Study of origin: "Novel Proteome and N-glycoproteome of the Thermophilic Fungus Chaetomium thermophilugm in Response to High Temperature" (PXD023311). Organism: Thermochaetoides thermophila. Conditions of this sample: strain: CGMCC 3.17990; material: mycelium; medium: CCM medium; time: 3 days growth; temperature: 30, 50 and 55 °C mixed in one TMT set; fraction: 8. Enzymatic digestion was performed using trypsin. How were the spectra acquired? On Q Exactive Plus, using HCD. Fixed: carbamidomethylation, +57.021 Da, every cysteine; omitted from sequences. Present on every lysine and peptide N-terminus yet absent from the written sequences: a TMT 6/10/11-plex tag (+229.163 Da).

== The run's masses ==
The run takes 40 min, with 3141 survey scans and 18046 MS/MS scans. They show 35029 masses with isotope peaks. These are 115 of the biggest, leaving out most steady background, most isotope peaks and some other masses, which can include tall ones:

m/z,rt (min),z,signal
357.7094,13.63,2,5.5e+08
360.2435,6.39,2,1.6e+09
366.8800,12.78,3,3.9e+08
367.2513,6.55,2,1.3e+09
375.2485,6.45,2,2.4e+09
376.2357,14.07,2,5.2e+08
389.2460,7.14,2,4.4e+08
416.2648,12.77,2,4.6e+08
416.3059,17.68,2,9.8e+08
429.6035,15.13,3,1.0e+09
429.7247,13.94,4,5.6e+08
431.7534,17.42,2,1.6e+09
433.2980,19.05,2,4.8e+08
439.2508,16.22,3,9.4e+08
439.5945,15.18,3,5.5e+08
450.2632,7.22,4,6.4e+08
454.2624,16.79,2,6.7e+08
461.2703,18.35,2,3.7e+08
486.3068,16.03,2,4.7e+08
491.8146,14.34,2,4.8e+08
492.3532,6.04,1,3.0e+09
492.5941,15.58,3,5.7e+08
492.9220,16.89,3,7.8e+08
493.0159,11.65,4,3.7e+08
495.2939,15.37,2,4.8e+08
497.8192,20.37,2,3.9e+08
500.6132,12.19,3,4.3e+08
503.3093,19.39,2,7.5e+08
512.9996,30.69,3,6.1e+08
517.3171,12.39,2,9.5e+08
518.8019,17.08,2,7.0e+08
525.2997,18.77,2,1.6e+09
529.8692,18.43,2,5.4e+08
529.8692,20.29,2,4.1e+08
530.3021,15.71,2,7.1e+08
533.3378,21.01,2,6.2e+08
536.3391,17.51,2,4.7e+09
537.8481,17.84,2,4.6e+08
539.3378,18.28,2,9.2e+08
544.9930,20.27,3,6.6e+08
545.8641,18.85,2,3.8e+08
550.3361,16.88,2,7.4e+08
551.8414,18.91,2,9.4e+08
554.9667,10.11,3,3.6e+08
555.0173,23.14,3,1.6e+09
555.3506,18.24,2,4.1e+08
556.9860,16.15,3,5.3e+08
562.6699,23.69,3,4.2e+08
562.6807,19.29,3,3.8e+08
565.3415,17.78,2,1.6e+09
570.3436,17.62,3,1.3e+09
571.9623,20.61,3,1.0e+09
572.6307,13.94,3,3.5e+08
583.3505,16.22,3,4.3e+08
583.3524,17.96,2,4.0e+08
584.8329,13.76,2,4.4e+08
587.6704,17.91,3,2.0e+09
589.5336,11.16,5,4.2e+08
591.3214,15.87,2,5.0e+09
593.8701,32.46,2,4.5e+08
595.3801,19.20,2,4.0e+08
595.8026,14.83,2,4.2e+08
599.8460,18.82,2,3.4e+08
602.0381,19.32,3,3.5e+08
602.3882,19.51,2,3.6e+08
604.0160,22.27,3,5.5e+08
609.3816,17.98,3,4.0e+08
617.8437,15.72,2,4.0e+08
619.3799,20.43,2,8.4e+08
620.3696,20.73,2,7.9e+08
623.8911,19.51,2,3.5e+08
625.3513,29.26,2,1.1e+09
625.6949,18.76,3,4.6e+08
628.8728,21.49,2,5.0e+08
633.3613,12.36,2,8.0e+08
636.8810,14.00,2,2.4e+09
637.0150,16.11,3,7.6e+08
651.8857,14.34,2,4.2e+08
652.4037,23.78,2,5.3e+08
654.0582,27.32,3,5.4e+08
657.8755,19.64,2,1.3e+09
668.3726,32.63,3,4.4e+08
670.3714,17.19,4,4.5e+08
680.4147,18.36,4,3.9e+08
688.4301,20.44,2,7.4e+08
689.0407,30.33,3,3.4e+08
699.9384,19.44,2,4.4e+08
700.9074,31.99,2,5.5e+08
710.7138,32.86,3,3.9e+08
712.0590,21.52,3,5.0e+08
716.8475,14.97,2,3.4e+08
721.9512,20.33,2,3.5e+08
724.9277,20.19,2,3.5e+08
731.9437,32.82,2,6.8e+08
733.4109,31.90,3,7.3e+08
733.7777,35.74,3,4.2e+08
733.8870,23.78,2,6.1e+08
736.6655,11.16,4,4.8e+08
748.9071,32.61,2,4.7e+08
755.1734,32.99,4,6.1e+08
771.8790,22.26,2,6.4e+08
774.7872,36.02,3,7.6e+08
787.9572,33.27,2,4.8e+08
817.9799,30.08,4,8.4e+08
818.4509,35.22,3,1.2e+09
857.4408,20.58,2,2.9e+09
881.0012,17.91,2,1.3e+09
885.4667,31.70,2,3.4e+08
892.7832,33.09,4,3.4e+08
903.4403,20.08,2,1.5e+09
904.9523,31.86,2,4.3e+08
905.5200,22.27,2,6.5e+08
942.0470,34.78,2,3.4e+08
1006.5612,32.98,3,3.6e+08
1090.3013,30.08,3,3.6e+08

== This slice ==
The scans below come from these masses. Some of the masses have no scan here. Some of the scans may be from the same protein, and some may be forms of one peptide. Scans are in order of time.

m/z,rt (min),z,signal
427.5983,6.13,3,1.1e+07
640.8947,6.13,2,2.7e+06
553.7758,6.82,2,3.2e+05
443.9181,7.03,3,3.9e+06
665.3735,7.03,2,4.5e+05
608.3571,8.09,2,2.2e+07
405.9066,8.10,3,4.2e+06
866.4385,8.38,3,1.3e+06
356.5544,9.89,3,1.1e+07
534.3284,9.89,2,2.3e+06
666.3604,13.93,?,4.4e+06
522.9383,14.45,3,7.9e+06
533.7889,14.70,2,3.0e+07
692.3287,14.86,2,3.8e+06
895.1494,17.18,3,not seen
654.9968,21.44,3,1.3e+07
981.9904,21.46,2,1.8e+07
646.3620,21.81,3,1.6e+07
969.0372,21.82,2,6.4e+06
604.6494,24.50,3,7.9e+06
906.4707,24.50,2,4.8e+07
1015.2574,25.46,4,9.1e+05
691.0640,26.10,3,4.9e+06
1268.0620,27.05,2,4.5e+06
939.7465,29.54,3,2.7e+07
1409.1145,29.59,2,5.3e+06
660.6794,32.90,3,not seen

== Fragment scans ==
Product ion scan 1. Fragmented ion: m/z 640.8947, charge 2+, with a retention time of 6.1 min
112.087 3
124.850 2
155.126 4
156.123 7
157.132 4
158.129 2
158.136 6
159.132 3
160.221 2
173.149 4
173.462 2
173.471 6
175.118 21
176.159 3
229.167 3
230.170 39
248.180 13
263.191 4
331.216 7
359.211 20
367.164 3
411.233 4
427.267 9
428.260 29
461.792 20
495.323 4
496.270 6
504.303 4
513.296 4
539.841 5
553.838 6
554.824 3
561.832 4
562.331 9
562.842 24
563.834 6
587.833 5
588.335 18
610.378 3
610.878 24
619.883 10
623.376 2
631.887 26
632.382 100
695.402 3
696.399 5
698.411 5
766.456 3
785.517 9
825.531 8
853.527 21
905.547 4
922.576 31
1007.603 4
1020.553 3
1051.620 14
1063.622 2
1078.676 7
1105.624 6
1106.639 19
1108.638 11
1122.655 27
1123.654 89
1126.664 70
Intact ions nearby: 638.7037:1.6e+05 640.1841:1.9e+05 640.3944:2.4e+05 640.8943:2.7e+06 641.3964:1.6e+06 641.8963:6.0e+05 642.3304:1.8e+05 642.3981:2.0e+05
Interpreted peaks: y1 175.118; y4 428.260; y5 785.517; y6 922.576; y6++ 461.792; b1 359.211; b2 496.270; b3 853.527; b5 1007.603; b5++ 504.303; b6++ 553.838; y4-NH3 411.233; y6-NH3 905.547; a1 331.216; a3 825.531; precursor-H2O++ 631.887; precursor-NH3++ 632.382; imm R-NH3 112.087; intact tag 230.170
Likeliest peptide: EHKPGVR
ID confidence: 0.95
Lower-ranked matches: none in contention

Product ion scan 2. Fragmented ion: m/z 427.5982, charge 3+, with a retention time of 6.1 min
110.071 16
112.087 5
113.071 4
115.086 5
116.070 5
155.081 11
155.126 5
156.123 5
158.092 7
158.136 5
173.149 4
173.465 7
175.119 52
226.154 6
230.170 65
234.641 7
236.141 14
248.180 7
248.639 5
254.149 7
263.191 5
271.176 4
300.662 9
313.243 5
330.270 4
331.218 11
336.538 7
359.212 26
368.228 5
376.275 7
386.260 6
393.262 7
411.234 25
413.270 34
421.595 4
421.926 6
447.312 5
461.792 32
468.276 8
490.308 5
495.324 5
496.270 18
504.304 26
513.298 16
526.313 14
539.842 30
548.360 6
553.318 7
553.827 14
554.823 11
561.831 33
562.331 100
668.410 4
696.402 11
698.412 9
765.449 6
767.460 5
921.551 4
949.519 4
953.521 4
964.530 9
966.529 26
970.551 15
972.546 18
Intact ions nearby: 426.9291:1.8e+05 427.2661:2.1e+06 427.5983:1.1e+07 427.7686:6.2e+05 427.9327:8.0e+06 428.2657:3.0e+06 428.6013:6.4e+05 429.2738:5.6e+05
The same neutral mass as scan 1, at another charge and at about the same time. Recurring here: that scan's b1, b2, b5++, y1 and y6++.
Interpreted peaks: y1 175.119; y5++ 393.262; y6++ 461.792; b1 359.212; b2 496.270; b2++ 248.639; b5++ 504.304; y1-NH3 158.092; y4-NH3 411.234; a1 331.218; a2 468.276; precursor-H2O+++ 421.595; precursor-NH3+++ 421.926; internal PGV 254.149; imm H 110.071; imm R-NH3 112.087; intact tag 230.170
Likeliest peptide: EHKPGVR
ID confidence: 0.85
Lower-ranked matches: other (confidence 0.15)

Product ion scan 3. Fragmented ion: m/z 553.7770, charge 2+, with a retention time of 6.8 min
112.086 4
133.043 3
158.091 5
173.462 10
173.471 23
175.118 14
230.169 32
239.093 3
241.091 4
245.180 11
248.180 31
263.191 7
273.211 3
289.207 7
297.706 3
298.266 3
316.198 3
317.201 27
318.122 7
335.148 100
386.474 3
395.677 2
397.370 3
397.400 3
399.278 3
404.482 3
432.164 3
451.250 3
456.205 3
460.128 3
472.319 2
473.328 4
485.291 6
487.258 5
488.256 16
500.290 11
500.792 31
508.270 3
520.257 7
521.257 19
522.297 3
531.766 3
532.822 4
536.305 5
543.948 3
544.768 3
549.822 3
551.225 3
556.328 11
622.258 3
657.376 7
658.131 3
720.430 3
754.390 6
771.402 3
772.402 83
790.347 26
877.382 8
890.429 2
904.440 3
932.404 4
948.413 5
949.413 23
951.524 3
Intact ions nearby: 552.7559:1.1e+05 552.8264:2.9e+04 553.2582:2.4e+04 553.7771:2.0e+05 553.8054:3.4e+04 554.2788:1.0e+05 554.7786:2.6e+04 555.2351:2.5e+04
Interpreted peaks: y1 175.118; y2 335.148; y4 551.225; y5 622.258; y7 790.347; y7++ 395.677; b1 317.201; b3 485.291; b4 556.328; b5 657.376; b6 772.402; y1-NH3 158.091; y2-NH3 318.122; y3-H2O 432.164; b6-H2O 754.390; a1 289.207; precursor-H2O++ 544.768; internal PAATD 456.205; imm R-NH3 112.086; imm C(cam) 133.043; intact tag 230.169
Likeliest peptide: SPAATDCR
ID confidence: 0.99
Lower-ranked matches: none in contention

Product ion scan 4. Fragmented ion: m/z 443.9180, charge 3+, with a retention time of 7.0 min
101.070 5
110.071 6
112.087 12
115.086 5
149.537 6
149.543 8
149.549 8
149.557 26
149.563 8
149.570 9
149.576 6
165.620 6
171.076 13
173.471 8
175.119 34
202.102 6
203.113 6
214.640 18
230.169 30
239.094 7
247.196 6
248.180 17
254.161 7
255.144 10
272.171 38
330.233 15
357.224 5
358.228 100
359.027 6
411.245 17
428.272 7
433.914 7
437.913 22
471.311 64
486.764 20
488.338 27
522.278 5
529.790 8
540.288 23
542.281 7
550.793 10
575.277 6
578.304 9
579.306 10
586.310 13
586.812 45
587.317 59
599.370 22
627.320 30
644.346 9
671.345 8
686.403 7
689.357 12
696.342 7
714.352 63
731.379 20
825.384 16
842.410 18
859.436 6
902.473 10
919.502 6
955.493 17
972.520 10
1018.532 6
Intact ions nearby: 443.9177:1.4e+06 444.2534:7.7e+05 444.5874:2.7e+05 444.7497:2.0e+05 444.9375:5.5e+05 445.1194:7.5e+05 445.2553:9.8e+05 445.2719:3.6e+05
Interpreted peaks: y1 175.119; y2 272.171; y3 428.272; y3++ 214.640; y5 644.346; y6 731.379; y7 859.436; y8 972.520; y8++ 486.764; b1 358.228; b2 471.311; b3 599.370; b4 686.403; b6 902.473; b7++ 529.790; y2-H2O 254.161; y2-NH3 255.144; y3-NH3 411.245; y4-NH3 540.288; y5-NH3 627.320; y6-NH3 714.352; y7-NH3 842.410; y8-NH3 955.493; a1 330.233; precursor-H2O+++ 437.913; imm Q 101.070; imm R-NH3 112.087; intact tag 230.169
Likeliest peptide: QLQSSERPR
ID confidence: 0.99
Lower-ranked matches: none in contention

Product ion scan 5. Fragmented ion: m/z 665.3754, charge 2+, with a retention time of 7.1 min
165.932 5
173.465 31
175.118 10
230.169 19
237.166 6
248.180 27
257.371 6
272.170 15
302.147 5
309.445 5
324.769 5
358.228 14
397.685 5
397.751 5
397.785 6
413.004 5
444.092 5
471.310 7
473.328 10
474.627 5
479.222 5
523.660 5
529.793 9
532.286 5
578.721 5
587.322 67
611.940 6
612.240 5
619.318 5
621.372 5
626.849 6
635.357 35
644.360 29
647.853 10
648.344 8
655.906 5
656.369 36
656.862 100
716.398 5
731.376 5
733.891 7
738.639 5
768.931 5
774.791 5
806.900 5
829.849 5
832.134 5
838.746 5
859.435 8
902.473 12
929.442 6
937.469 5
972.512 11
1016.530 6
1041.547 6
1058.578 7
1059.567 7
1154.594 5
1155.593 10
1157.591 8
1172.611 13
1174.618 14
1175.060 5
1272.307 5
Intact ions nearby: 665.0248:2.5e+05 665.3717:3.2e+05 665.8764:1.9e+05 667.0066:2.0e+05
The same neutral mass as scan 4, at another charge and at about the same time. The peaks in common include that scan's b2, b6, b7++, y1, y2, y6, y7 and y8.
Interpreted peaks: y1 175.118; y2 272.170; y6 731.376; y7 859.435; y8 972.512; b1 358.228; b2 471.310; b6 902.473; b7 1058.578; b7++ 529.793; b7-NH3 1041.547; precursor-H2O++ 656.369; precursor-NH3++ 656.862; intact tag 230.169
Likeliest peptide: QLQSSERPR
ID confidence: 0.99
Lower-ranked matches: none in contention

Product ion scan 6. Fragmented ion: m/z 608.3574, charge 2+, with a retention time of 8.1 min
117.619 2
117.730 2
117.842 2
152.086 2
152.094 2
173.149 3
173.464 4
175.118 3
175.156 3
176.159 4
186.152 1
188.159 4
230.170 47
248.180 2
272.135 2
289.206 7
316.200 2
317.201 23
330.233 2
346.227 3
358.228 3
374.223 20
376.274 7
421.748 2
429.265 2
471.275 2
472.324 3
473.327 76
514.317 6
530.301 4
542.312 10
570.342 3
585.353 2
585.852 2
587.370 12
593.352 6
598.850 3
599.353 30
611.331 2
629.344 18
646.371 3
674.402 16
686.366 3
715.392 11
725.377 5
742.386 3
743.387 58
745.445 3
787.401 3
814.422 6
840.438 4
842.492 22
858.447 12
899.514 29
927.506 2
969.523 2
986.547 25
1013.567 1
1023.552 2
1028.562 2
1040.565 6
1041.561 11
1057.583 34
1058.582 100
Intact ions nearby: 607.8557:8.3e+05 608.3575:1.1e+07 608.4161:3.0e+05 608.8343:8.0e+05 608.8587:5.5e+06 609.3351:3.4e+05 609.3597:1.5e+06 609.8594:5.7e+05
Interpreted peaks: y1 376.274; y2 473.327; y3 587.370; y4 674.402; y5 745.445; y6 842.492; y6++ 421.748; y7 899.514; b1 317.201; b2 374.223; b3 471.275; b4 542.312; b5 629.344; b6 743.387; b7 840.438; y3-NH3 570.342; b5-H2O 611.331; b6-H2O 725.377; a1 289.206; a2 346.227; a4 514.317; a6 715.392; precursor-H2O++ 599.353; intact tag 230.170
Likeliest peptide: SGPASNPK
ID confidence: 0.99
Lower-ranked matches: none in contention
Apparently also in the isolation window: QAAGEGAINR, charge 2, m/z 608.33; its peaks: y1 175.118; b2 429.265; y5 530.301; b5 686.366; y8 787.401; b7 814.422; y9 858.447; b8 927.506

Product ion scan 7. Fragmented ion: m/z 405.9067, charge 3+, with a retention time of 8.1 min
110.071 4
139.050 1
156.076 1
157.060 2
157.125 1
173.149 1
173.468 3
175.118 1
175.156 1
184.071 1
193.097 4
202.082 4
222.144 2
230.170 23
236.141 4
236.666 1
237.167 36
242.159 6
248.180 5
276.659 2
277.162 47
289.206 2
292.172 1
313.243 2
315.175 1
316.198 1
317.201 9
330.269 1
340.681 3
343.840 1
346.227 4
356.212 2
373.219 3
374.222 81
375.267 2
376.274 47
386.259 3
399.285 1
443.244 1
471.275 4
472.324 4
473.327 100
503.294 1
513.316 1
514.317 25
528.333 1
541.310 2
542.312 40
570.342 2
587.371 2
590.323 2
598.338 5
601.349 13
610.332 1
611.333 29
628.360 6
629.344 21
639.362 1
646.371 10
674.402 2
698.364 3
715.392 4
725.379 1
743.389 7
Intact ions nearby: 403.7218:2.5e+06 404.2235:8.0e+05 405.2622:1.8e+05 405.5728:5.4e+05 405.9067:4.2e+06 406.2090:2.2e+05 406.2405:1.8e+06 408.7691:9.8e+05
Same neutral mass as scan 6, at another charge and at about the same time. The peaks in common include scan 6's b3, b4, b5, b6, y1, y2, y3 and y4.
Interpreted peaks: y1 376.274; y2 473.327; y2++ 237.167; y3 587.371; y4 674.402; y5++ 373.219; b1 317.201; b2 374.222; b3 471.275; b4 542.312; b5 629.344; b6 743.389; y3-NH3 570.342; b2-H2O 356.212; b5-H2O 611.333; b6-H2O 725.379; a1 289.206; a2 346.227; a4 514.317; a5 601.349; a6 715.392; internal SN-H2O 184.071; internal SN 202.082; intact tag 230.170
Likeliest peptide: SGPASNPK
ID confidence: 0.99
Lower-ranked matches: none in contention

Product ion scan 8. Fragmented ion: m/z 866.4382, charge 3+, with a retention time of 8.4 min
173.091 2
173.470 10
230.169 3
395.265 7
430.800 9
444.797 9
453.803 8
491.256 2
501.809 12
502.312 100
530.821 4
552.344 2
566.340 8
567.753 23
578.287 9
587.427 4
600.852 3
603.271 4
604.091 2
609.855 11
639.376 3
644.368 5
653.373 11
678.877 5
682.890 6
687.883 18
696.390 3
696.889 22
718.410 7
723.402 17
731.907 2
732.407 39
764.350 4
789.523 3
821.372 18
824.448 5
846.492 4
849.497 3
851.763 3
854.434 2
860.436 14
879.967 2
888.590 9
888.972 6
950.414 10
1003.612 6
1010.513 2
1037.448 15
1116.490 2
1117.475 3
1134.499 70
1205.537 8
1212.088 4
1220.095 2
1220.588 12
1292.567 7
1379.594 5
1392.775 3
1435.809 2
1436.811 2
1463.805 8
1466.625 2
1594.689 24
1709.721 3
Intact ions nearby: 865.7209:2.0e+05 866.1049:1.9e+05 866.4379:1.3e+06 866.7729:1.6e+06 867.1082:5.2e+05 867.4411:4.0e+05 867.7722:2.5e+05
Interpreted peaks: y4 491.256; y5 578.287; y7 764.350; y8 821.372; y9 950.414; y10 1037.448; y11 1134.499; y11++ 567.753; y12 1205.537; y12++ 603.271; y13 1292.567; y14 1379.594; y15 1466.625; y17 1594.689; y18 1709.721; b1 587.427; b3 789.523; b3++ 395.265; b4 888.590; b4++ 444.797; b5 1003.612; b5++ 502.312; b6++ 530.821; b7++ 566.340; b8++ 609.855; b9++ 653.373; b10 1392.775; b10++ 696.889; b11 1463.805; b11++ 732.407; b13++ 824.448; b14++ 888.972; b17++ 1010.513; b21++ 1212.088; y11-H2O 1116.490; y11-NH3 1117.475; b8-H2O++ 600.852; b9-H2O++ 644.368; b10-H2O++ 687.883; b11-H2O++ 723.402; b14-H2O++ 879.967; a11 1435.809; precursor-H2O+++ 860.436; intact tag 230.169; a11 13C 1436.811
Likeliest peptide: KTTVN(+0.98)GASSSAPSEGGESTQSR
ID confidence: 0.99
Lower-ranked matches: none in contention

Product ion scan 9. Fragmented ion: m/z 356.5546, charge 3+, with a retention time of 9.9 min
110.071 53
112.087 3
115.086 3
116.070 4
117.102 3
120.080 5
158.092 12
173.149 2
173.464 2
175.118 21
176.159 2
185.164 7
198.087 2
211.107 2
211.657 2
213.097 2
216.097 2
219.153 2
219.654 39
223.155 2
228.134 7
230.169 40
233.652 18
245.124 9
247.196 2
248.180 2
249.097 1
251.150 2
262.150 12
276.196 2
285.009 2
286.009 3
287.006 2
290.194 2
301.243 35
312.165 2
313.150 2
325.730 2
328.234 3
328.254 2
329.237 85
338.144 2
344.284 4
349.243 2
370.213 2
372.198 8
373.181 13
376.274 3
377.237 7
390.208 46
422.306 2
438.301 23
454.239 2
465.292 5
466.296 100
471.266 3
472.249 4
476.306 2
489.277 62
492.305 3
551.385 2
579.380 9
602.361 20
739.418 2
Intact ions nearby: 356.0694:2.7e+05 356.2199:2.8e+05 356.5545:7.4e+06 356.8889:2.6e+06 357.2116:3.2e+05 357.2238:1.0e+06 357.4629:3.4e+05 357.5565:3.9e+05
Interpreted peaks: y1 175.118; y2 262.150; y3 390.208; y4 489.277; y5 602.361; y6 739.418; y6++ 370.213; b1 329.237; b2 466.296; b2++ 233.652; b3 579.380; b3++ 290.194; y1-NH3 158.092; y2-NH3 245.124; y3-H2O 372.198; y3-NH3 373.181; y4-H2O 471.266; y4-NH3 472.249; a1 301.243; a2 438.301; a3 551.385; internal QS-H2O 198.087; internal QS 216.097; internal HL-CO 223.155; internal VQ 228.134; internal HL 251.150; imm H 110.071; imm R-NH3 112.087; intact tag 230.169
Likeliest peptide: VHLVQSR
ID confidence: 0.99
Lower-ranked matches: none in contention

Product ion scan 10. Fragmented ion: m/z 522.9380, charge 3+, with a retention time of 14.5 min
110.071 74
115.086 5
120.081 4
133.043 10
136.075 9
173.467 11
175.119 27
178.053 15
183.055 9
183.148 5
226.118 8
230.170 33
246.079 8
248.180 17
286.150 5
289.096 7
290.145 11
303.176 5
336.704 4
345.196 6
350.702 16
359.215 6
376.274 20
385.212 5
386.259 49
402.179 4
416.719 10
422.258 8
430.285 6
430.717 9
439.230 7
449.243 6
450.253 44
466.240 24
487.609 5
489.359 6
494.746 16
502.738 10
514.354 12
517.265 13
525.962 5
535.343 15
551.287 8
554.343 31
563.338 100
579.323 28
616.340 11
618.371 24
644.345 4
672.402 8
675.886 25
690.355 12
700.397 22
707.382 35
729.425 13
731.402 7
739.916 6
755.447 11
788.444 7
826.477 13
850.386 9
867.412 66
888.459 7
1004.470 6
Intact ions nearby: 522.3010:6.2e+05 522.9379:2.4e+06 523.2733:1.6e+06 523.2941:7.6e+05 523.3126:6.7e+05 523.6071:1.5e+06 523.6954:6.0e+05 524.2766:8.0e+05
Interpreted peaks: y1 175.119; y2 303.176; y3 466.240; y4 579.323; y5 707.382; y6 867.412; y7 1004.470; y7++ 502.738; b2 450.253; b3 563.338; b4 700.397; b4++ 350.702; b5++ 430.717; b6++ 494.746; b7++ 551.287; y2-NH3 286.150; y5-NH3 690.355; y6-NH3 850.386; a2 422.258; a3 535.343; a4 672.402; precursor-NH3+++ 517.265; internal CQ 289.096; internal CQL 402.179; imm H 110.071; imm C(cam) 133.043; imm Y 136.075; intact tag 230.170
Likeliest peptide: GYLHCQLYQR
ID confidence: 0.99
Lower-ranked matches: none in contention

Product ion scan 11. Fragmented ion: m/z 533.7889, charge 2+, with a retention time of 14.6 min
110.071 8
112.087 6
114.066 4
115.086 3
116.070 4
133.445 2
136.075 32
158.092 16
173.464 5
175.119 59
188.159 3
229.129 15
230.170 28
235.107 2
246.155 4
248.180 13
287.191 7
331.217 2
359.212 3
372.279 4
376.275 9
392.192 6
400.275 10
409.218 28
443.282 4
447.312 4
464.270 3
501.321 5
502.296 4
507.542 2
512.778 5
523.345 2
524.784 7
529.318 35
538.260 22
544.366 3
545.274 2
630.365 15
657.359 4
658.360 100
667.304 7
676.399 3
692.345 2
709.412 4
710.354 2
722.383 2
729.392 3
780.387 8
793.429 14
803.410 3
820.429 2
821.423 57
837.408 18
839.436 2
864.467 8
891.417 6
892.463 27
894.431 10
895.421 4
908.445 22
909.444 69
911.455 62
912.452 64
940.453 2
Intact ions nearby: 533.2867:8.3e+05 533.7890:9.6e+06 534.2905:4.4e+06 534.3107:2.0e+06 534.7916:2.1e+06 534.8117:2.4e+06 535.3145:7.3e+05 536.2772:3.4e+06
Interpreted peaks: y1 175.119; y2 246.155; y3 409.218; y4 538.260; y5 667.304; y6 780.387; b1 287.191; b2 400.275; b3 529.318; b4 658.360; b5 821.423; b6 892.463; y1-NH3 158.092; y2-NH3 229.129; y3-NH3 392.192; b5-H2O 803.410; a2 372.279; a3 501.321; a4 630.365; a5 793.429; a6 864.467; precursor-H2O++ 524.784; internal YA 235.107; imm R-NH3 112.087; imm Y 136.075; intact tag 230.170
Likeliest peptide: GLEEYAR
ID confidence: 0.99
Lower-ranked matches: none in contention

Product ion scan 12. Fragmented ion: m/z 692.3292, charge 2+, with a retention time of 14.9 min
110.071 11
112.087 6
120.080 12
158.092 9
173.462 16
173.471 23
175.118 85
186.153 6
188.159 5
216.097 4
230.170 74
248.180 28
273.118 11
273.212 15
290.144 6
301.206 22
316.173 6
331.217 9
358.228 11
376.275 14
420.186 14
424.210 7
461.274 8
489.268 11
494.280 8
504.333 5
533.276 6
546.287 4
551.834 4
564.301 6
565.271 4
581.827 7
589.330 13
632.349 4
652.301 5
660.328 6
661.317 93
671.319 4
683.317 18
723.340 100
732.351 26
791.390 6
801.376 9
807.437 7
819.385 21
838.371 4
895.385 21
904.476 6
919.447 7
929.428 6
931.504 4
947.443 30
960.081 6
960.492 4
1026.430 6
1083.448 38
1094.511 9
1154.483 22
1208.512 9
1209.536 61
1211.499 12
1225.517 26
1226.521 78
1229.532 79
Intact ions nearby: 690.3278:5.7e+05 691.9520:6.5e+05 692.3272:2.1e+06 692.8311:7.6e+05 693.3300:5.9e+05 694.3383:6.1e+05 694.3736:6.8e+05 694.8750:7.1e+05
Interpreted peaks: y1 175.118; y2 290.144; y4 565.271; y5 652.301; y6 723.340; y7 838.371; y8 895.385; y9 1026.430; y10 1083.448; b1 301.206; b2 358.228; b3 489.268; b4 546.287; b5 661.317; b6 732.351; b7 819.385; b8 947.443; b9 1094.511; b10 1209.536; y1-NH3 158.092; y2-NH3 273.118; y3-NH3 420.186; b7-H2O 801.376; b8-H2O 929.428; a1 273.212; a3 461.274; a7 791.390; a8 919.447; precursor-H2O++ 683.317; internal SQ 216.097; imm R-NH3 112.087; imm F 120.080; intact tag 230.170
Likeliest peptide: AGMGDASQFDR
ID confidence: 0.99
Lower-ranked matches: none in contention

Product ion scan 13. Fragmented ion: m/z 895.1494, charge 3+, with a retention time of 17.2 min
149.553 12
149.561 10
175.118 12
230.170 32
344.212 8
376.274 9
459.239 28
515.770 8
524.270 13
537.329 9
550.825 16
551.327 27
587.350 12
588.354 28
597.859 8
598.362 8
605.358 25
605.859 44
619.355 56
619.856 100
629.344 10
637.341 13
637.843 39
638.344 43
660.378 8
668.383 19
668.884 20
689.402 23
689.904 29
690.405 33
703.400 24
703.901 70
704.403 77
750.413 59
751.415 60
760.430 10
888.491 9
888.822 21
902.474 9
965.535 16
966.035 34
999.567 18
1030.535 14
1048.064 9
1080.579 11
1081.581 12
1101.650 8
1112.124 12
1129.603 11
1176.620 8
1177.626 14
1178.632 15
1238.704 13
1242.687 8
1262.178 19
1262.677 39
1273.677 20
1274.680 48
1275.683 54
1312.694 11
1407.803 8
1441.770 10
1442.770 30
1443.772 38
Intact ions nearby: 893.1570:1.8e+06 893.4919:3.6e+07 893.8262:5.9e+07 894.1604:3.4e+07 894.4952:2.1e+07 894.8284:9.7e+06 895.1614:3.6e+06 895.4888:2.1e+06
Interpreted peaks: y1 376.274; y3 588.354; y4 689.402; y8 999.567; y11 1312.694; y20++ 1176.620; b4 660.378; b6 902.474; b7 1030.535; b8 1129.603; b9 1242.687; intact tag 230.170; y4 13C 690.405
Likeliest peptide: TVTENQQVLQPSEPAAATPDK with an M+1 precursor
ID confidence: 0.90
Lower-ranked matches: none in contention

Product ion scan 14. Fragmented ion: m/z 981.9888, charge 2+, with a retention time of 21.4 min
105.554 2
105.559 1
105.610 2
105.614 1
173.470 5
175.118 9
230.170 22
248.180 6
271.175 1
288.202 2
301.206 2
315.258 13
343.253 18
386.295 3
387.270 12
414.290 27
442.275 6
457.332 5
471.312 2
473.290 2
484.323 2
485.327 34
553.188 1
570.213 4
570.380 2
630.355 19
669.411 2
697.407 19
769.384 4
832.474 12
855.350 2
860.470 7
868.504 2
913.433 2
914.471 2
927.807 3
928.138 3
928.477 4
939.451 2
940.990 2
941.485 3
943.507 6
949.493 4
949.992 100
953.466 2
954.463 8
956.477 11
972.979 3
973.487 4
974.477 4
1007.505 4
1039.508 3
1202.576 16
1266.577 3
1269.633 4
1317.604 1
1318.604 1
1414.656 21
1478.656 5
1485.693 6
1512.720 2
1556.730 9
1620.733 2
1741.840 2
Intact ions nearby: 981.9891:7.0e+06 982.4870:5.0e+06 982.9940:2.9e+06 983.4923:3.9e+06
Interpreted peaks: y1 175.118; y2 288.202; y3 387.270; y5 630.355; y8 956.477; y10 1266.577; y12 1478.656; y14 1620.733; b1 343.253; b2 414.290; b3 485.327; b5 697.407; b6 860.470; b7 1007.505; y2-NH3 271.175; y8-NH3 939.451; y9-CH4SO 1039.508; y10-CH4SO 1202.576; y11-CH4SO 1317.604; y12-CH4SO 1414.656; y13-CH4SO 1485.693; y14-CH4SO 1556.730; b7-CH4SO 943.507; b10-CH4SO 1269.633; b12-CH4SO 1512.720; a1 315.258; a2 386.295; a3 457.332; a5 669.411; a6 832.474; precursor-CH4SO++ 949.992; precursor-H2O++ 972.979; precursor-NH3++ 973.487; internal PNDQD 570.213; intact tag 230.170; y11-CH4SO 13C 1318.604
Likeliest peptide: IAAPDYM(+15.99)PNDQDVLR
ID confidence: 0.99
Lower-ranked matches: none in contention

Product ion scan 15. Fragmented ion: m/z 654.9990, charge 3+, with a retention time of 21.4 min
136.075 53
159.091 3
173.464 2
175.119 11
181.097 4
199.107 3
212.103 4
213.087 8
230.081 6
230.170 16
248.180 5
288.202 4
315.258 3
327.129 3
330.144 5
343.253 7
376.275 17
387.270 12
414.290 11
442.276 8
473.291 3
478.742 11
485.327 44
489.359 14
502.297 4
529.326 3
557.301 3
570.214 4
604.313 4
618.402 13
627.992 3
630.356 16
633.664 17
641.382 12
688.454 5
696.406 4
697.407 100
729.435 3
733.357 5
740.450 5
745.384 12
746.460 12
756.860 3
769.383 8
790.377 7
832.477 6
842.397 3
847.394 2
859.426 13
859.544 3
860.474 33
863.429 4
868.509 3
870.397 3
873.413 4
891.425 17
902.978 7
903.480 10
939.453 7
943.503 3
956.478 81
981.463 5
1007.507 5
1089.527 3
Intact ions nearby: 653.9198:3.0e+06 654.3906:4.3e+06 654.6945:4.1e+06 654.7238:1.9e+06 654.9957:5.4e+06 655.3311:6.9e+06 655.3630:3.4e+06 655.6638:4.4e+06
The same neutral mass as scan 14, in a different charge state and at about the same time. Recurring here: that scan's b5, b6, b7, y1, y2, y3, y5 and y8.
Interpreted peaks: y1 175.119; y2 288.202; y3 387.270; y4 502.297; y5 630.356; y6 745.384; y7 859.426; y8 956.478; y8++ 478.742; b1 343.253; b2 414.290; b3 485.327; b5 697.407; b6 860.474; b7 1007.507; y7-NH3 842.397; y8-NH3 939.453; b7-CH4SO 943.503; a1 315.258; a6 832.477; precursor-CH4SO+++ 633.664; internal PN 212.103; internal PD 213.087; internal PND 327.129; internal PNDQD 570.214; imm Y 136.075; intact tag 230.170
Likeliest peptide: IAAPDYM(+15.99)PNDQDVLR
ID confidence: 0.99
Lower-ranked matches: none in contention

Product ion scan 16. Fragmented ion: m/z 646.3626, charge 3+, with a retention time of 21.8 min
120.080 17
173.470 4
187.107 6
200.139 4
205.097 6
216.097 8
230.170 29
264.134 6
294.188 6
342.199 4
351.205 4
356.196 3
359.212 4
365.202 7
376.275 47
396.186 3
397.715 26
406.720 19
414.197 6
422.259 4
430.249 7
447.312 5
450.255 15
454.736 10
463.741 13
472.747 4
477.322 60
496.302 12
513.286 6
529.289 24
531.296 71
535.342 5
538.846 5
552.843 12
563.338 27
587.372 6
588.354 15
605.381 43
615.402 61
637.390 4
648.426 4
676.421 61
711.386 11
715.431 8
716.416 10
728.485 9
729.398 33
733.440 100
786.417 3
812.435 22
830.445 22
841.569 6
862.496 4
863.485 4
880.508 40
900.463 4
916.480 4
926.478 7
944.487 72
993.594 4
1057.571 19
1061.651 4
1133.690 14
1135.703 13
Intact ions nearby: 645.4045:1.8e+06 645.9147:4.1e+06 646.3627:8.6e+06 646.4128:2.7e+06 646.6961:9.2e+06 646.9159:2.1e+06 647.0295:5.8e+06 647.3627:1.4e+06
Interpreted peaks: y1 376.275; y2 477.322; y3 605.381; y4 676.421; y5 733.440; y6 880.508; y7 993.594; b1 359.212; b2 430.249; b3 531.296; b5 729.398; b6 830.445; b7 944.487; b8 1057.571; y3-H2O 587.372; y3-NH3 588.354; y3-H2O++ 294.188; y5-H2O 715.431; y5-NH3 716.416; y6-H2O 862.496; y6-NH3 863.485; b3-H2O 513.286; b5-H2O 711.386; b6-H2O 812.435; b7-H2O 926.478; internal FG 205.097; internal TN 216.097; internal PTTN 414.197; imm F 120.080; intact tag 230.170
Likeliest peptide: EATPTTNLFGAQTK
ID confidence: 0.99
Lower-ranked matches: none in contention

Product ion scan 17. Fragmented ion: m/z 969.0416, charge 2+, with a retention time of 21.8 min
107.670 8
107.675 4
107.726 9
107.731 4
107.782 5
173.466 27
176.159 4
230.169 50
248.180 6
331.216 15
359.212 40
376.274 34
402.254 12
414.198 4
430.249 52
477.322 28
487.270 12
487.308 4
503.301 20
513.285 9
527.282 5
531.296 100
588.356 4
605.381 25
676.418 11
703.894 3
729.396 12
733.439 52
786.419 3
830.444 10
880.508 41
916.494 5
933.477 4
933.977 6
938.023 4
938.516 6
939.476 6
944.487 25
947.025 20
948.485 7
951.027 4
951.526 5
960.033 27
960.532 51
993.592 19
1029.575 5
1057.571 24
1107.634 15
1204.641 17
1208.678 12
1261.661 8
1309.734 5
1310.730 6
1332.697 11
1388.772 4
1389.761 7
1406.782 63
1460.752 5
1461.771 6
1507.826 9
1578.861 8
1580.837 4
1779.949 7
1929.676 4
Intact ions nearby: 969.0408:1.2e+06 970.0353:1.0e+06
The same neutral mass as scan 16, at another charge and at about the same time. The peaks in common include that scan's b8, y1, y2, y3, y4, y5, y6 and y7.
Interpreted peaks: y1 376.274; y2 477.322; y3 605.381; y4 676.418; y5 733.439; y6 880.508; y7 993.592; y8 1107.634; y9 1208.678; y10 1309.734; y11 1406.782; y11++ 703.894; y12 1507.826; y13 1578.861; b1 359.212; b2 430.249; b3 531.296; b5 729.396; b6 830.444; b7 944.487; b8 1057.571; b9 1204.641; b10 1261.661; b11 1332.697; b12 1460.752; y3-NH3 588.356; y11-H2O 1388.772; y11-NH3 1389.761; b3-H2O 513.285; a1 331.216; a2 402.254; a3 503.301; a7 916.494; a8 1029.575; precursor-H2O++ 960.033; precursor-NH3++ 960.532; internal PTTN 414.198; internal PTTNL 527.282; intact tag 230.169; y10 13C 1310.730
Likeliest peptide: EATPTTNLFGAQTK
ID confidence: 0.99
Lower-ranked matches: none in contention

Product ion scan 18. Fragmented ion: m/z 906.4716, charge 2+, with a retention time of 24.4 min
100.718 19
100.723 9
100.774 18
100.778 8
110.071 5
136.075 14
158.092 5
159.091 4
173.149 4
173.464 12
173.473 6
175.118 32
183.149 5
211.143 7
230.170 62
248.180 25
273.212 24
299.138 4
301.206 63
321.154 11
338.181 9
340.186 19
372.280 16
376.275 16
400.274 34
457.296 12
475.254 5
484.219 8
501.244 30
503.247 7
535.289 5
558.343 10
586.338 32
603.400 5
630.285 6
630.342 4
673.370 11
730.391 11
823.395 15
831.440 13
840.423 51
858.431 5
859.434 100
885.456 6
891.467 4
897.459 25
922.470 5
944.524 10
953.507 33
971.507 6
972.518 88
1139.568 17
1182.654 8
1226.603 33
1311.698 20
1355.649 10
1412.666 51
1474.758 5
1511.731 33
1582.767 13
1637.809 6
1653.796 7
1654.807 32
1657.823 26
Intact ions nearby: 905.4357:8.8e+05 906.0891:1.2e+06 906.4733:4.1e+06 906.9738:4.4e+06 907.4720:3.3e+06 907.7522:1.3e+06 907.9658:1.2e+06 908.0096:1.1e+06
Interpreted peaks: y1 175.118; y2 338.181; y3 501.244; y4 630.285; y6 840.423; y7 953.507; y9 1139.568; y10 1226.603; y11 1355.649; y12 1412.666; y13 1511.731; b1 301.206; b2 400.274; b3 457.296; b4 586.338; b5 673.370; b6 730.391; b7 859.434; b8 972.518; b10 1182.654; b11 1311.698; b12 1474.758; b13 1637.809; y1-NH3 158.092; y2-NH3 321.154; y3-NH3 484.219; y6-NH3 823.395; a1 273.212; a2 372.280; a4 558.343; a7 831.440; a8 944.524; precursor-H2O++ 897.459; internal IP-CO 183.149; internal IP 211.143; internal EIP 340.186; internal PLEY 503.247; imm Y 136.075; intact tag 230.170
Likeliest peptide: AVGESGEIPLEYYR
ID confidence: 0.99
Lower-ranked matches: none in contention

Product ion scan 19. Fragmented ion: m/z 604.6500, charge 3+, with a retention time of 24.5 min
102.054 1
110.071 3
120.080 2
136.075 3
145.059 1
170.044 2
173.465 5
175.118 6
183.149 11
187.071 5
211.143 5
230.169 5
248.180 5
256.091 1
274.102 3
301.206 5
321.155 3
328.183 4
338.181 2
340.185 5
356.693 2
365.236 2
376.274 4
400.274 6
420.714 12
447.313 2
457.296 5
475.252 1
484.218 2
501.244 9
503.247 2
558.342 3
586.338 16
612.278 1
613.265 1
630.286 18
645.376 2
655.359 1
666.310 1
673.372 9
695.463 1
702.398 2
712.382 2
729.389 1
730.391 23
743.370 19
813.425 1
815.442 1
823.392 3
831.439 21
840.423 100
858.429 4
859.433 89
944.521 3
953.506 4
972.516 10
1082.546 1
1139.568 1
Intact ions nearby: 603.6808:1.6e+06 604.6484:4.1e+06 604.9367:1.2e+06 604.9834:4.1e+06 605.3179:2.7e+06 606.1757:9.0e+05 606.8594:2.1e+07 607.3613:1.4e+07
Same neutral mass as scan 18, at another charge and at about the same time. The peaks in common include that scan's b8, y1, y2, y3, y4, y6, y7 and y9.
Interpreted peaks: y1 175.118; y2 338.181; y3 501.244; y4 630.286; y5 743.370; y6 840.423; y6++ 420.714; y7 953.506; y8 1082.546; y9 1139.568; b1 301.206; b2 400.274; b3 457.296; b4 586.338; b5 673.372; b6 730.391; b7 859.433; b8 972.516; y2-NH3 321.155; y3-NH3 484.218; y4-H2O 612.278; y4-NH3 613.265; y6-NH3 823.392; b5-H2O 655.359; b6-H2O 712.382; a4 558.342; a5 645.376; a6 702.398; a7 831.439; a8 944.521; internal SG 145.059; internal IP-CO 183.149; internal GE 187.071; internal IP 211.143; internal GES-H2O 256.091; internal GES 274.102; internal EIP 340.185; internal PLEY 503.247; internal PLEYY 666.310; imm E 102.054; imm Y 136.075; intact tag 230.169
Likeliest peptide: AVGESGEIPLEYYR
ID confidence: 0.99
Lower-ranked matches: none in contention

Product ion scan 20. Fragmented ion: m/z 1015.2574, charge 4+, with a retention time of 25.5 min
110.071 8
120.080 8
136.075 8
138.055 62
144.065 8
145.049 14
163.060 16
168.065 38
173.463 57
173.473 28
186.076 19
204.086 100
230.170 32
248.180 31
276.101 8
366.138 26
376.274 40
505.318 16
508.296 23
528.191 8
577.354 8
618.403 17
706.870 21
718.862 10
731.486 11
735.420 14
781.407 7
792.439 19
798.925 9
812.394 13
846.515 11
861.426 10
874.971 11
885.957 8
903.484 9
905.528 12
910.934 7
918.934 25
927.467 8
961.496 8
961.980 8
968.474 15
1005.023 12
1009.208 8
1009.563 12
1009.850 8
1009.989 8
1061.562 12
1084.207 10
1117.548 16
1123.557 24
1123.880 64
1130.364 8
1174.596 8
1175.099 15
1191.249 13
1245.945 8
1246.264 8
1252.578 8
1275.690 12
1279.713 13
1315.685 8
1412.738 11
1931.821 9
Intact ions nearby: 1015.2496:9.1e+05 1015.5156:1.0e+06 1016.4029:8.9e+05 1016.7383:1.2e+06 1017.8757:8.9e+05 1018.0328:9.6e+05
Interpreted peaks: y1 376.274; y2 505.318; y3 618.403; y4 731.486; y5 846.515; y6 1009.563; y9 1279.713; b12++ 718.862; b15++ 861.426; b16++ 918.934; b17++ 968.474; b18-H2O++ 1009.989; b20-H2O++ 1117.548; imm H 110.071; imm Y 136.075; intact tag 230.170
Likeliest peptide: VGQNQGN(+0.98)GHSQVGEVDVTNTGPNSGIGVNYDIIEK with an M+2 precursor
ID confidence: 0.70
Lower-ranked matches: VGQN(+0.98)QGNGHSQVGEVDVTNTGPNSGIGVNYDIIEK with an M+2 precursor (confidence 0.10); other (confidence 0.20)

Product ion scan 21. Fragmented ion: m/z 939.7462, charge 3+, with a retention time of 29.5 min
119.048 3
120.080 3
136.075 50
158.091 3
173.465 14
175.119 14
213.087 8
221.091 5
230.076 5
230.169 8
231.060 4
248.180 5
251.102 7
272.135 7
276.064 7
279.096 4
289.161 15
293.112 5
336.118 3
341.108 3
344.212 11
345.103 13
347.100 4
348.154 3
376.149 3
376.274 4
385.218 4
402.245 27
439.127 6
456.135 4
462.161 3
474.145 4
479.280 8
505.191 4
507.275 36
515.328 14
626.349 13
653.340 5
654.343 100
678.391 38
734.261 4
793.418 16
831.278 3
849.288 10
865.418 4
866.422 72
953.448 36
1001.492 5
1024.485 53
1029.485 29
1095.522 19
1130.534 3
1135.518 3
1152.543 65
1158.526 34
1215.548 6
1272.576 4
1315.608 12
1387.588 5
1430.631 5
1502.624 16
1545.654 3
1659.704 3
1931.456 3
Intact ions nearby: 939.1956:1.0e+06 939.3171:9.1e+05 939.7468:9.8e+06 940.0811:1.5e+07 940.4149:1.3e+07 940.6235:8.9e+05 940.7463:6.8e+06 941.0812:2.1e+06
Interpreted peaks: y1 175.119; y2 289.161; y3 402.245; y4 515.328; y5 678.391; y6 793.418; y7 953.448; y8 1024.485; y9 1095.522; y10 1152.543; y11 1315.608; y12 1430.631; y13 1545.654; y15 1659.704; b1 344.212; b2 507.275; b3 654.343; b5 866.422; b6 1029.485; b7 1158.526; b8 1215.548; b9 1272.576; b10 1387.588; b11 1502.624; y1-NH3 158.091; y2-NH3 272.135; y3-NH3 385.218; y10-NH3 1135.518; a2 479.280; a3 626.349; a6 1001.492; a7 1130.534; internal PD 213.087; internal YG 221.091; internal GGD 230.076; internal DD 231.060; internal DY-CO 251.102; internal CD 276.064; internal DY 279.096; internal YE 293.112; internal DYG 336.118; internal GGDD 345.103; internal ACD 347.100; internal PDY 376.149; internal CDY 439.127; internal PDYE 505.191; imm F 120.080; imm Y 136.075; intact tag 230.169
Likeliest peptide: NYFPDYEGGDDYGAACDYILNR
ID confidence: 0.99
Lower-ranked matches: none in contention

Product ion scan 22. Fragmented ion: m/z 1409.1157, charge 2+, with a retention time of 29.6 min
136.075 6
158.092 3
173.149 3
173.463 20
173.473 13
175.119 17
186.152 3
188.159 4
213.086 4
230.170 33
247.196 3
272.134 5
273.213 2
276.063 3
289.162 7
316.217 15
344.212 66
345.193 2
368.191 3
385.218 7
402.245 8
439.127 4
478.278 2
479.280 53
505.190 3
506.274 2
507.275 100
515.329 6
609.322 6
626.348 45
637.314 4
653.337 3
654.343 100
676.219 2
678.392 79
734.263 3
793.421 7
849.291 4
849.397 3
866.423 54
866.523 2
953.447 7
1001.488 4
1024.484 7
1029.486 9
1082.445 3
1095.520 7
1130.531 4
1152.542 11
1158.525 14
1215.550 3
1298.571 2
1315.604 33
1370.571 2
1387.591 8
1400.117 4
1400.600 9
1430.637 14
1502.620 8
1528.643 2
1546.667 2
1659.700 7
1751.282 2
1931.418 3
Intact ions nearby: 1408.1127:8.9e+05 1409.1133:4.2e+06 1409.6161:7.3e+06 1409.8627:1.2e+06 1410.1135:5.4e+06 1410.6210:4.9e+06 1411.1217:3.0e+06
The same neutral mass as scan 21, at another charge and at about the same time. Recurring here: scan 21's y6, y7, y8, y9, y10, y11, y12 and y15.
Interpreted peaks: y1 175.119; y2 289.162; y3 402.245; y4 515.329; y5 678.392; y6 793.421; y7 953.447; y8 1024.484; y9 1095.520; y10 1152.542; y11 1315.604; y12 1430.637; y15 1659.700; y19++ 1082.445; b1 344.212; b2 507.275; b3 654.343; b5 866.423; b6 1029.486; b7 1158.525; b8 1215.550; b10 1387.591; b11 1502.620; y1-NH3 158.092; y2-NH3 272.134; y3-NH3 385.218; y11-NH3 1298.571; y13-NH3 1528.643; b3-NH3 637.314; b5-NH3 849.397; b10-NH3 1370.571; a1 316.217; a2 479.280; a3 626.348; a6 1001.488; a7 1130.531; precursor-H2O++ 1400.117; precursor-NH3++ 1400.600; internal PD 213.086; internal CD 276.063; internal CDY 439.127; internal PDYE 505.190; imm Y 136.075; intact tag 230.170
Likeliest peptide: NYFPDYEGGDDYGAACDYILNR
ID confidence: 0.99
Lower-ranked matches: none in contention

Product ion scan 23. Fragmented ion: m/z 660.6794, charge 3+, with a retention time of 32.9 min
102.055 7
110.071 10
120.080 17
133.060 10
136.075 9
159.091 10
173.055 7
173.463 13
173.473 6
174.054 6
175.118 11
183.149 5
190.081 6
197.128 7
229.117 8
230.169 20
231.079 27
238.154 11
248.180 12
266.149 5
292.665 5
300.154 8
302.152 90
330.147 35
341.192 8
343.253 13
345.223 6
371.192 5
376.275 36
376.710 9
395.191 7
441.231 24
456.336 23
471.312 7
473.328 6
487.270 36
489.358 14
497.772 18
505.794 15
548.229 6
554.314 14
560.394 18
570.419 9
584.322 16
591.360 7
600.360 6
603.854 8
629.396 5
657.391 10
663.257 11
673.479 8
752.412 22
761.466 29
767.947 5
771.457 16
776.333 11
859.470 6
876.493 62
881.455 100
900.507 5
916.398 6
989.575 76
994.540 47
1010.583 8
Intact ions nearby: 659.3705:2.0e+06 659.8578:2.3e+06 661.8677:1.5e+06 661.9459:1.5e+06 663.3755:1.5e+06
Interpreted peaks: y1 133.060; y2 190.081; b2 487.270; b3 584.322; b5 752.412; b6 881.455; b7 994.540; y2-NH3 173.055; internal PPA 266.149; internal ALD 300.154; internal AALD 371.192; internal EPPA 395.191; imm E 102.055; intact tag 230.169
Likeliest peptide: QEPPAELLAALDAQNGN
ID confidence: 0.90
Lower-ranked matches: none in contention

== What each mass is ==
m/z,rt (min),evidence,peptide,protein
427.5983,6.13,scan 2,EHKPGVR,UDP-glucose 4-epimerase (G0S804)
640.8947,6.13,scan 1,EHKPGVR,UDP-glucose 4-epimerase (G0S804)
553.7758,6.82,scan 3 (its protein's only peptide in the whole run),SPAATDCR,RNA helicase (Ski2)-like protein (G0S0S6) (rests on one peptide)
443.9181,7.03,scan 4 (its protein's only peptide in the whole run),QLQSSERPR,TATA element modulatory factor 1 TATA binding domain-containing protein (G0S064) (rests on one peptide)
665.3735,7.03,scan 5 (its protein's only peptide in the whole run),QLQSSERPR,TATA element modulatory factor 1 TATA binding domain-containing protein (G0S064) (rests on one peptide)
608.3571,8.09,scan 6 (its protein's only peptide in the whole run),SGPASNPK,Single-stranded DNA-binding protein (G0S604) (rests on one peptide)
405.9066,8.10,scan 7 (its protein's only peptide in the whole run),SGPASNPK,Single-stranded DNA-binding protein (G0S604) (rests on one peptide)
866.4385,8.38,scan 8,KTTVN(+0.98)GASSSAPSEGGESTQSR,NUP152
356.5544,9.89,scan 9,VHLVQSR,cAMP-dependent protein kinase (G0S518)
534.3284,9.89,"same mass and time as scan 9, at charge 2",VHLVQSR,cAMP-dependent protein kinase (G0S518)
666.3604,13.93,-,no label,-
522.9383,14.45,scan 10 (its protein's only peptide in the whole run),GYLHCQLYQR,Thymidylate synthase (G0S337) (rests on one peptide)
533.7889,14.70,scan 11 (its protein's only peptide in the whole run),GLEEYAR,NmrA-like domain-containing protein (G0SE31) (rests on one peptide)
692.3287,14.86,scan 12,AGMGDASQFDR,cAMP-dependent protein kinase (G0S518)
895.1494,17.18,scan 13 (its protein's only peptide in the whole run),TVTENQQVLQPSEPAAATPDK with an M+1 precursor,Thymidylate synthase (G0S337) (rests on one peptide)
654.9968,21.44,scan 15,IAAPDYM(+15.99)PNDQDVLR,Uncharacterized protein (G0S4I2)
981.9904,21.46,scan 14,IAAPDYM(+15.99)PNDQDVLR,Uncharacterized protein (G0S4I2)
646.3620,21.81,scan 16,EATPTTNLFGAQTK,NUP152
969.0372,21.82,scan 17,EATPTTNLFGAQTK,NUP152
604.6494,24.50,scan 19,AVGESGEIPLEYYR,UDP-glucose 4-epimerase (G0S804)
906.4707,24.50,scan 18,AVGESGEIPLEYYR,UDP-glucose 4-epimerase (G0S804)
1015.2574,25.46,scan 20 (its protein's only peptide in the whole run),VGQNQGN(+0.98)GHSQVGEVDVTNTGPNSGIGVNYDIIEK with an M+2 precursor (uncertain),NmrA-like domain-containing protein (G0SE31) (rests on one peptide)
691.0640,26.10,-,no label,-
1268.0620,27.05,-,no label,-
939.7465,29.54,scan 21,NYFPDYEGGDDYGAACDYILNR,Uncharacterized protein (G0S4I2)
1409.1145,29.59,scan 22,NYFPDYEGGDDYGAACDYILNR,Uncharacterized protein (G0S4I2)
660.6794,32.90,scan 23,QEPPAELLAALDAQNGN,UDP-glucose 4-epimerase (G0S804)

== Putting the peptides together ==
- Scans 1, 2, 18, 19 and 23: 3 peptides of UDP-glucose 4-epimerase (CTHT_0037640, G0S804, Chaetomium thermophilum). These scans cover residues 91-104, 272-278 and 359-375 of its 375 residues.
- Scans 8, 16 and 17: 2 peptides of Nucleoporin NUP152 (NUP152, G0SDP9, Chaetomium thermophilum). These scans cover residues 506-527 and 625-638 of its 1463 residues.
- Scans 9 and 12: 2 peptides of cAMP-dependent protein kinase (CTHT_0023760, G0S518, Chaetomium thermophilum). These scans cover residues 222-228 and 468-478 of its 501 residues.
- Scans 10 and 13: 2 peptides of Thymidylate synthase (CTHT_0019530, G0S337, Chaetomium thermophilum). These scans cover residues 2-22 and 242-251 of its 352 residues.
- Scans 11 and 20: 2 peptides of NmrA-like domain-containing protein (CTHT_0062230, G0SE31, Chaetomium thermophilum). These scans cover residues 79-113 and 347-353 of its 440 residues.
- Scans 14, 15, 21 and 22: 2 peptides of Uncharacterized protein (CTHT_0022920, G0S4I2, Chaetomium thermophilum). These scans cover residues 162-176 and 285-306 of its 353 residues.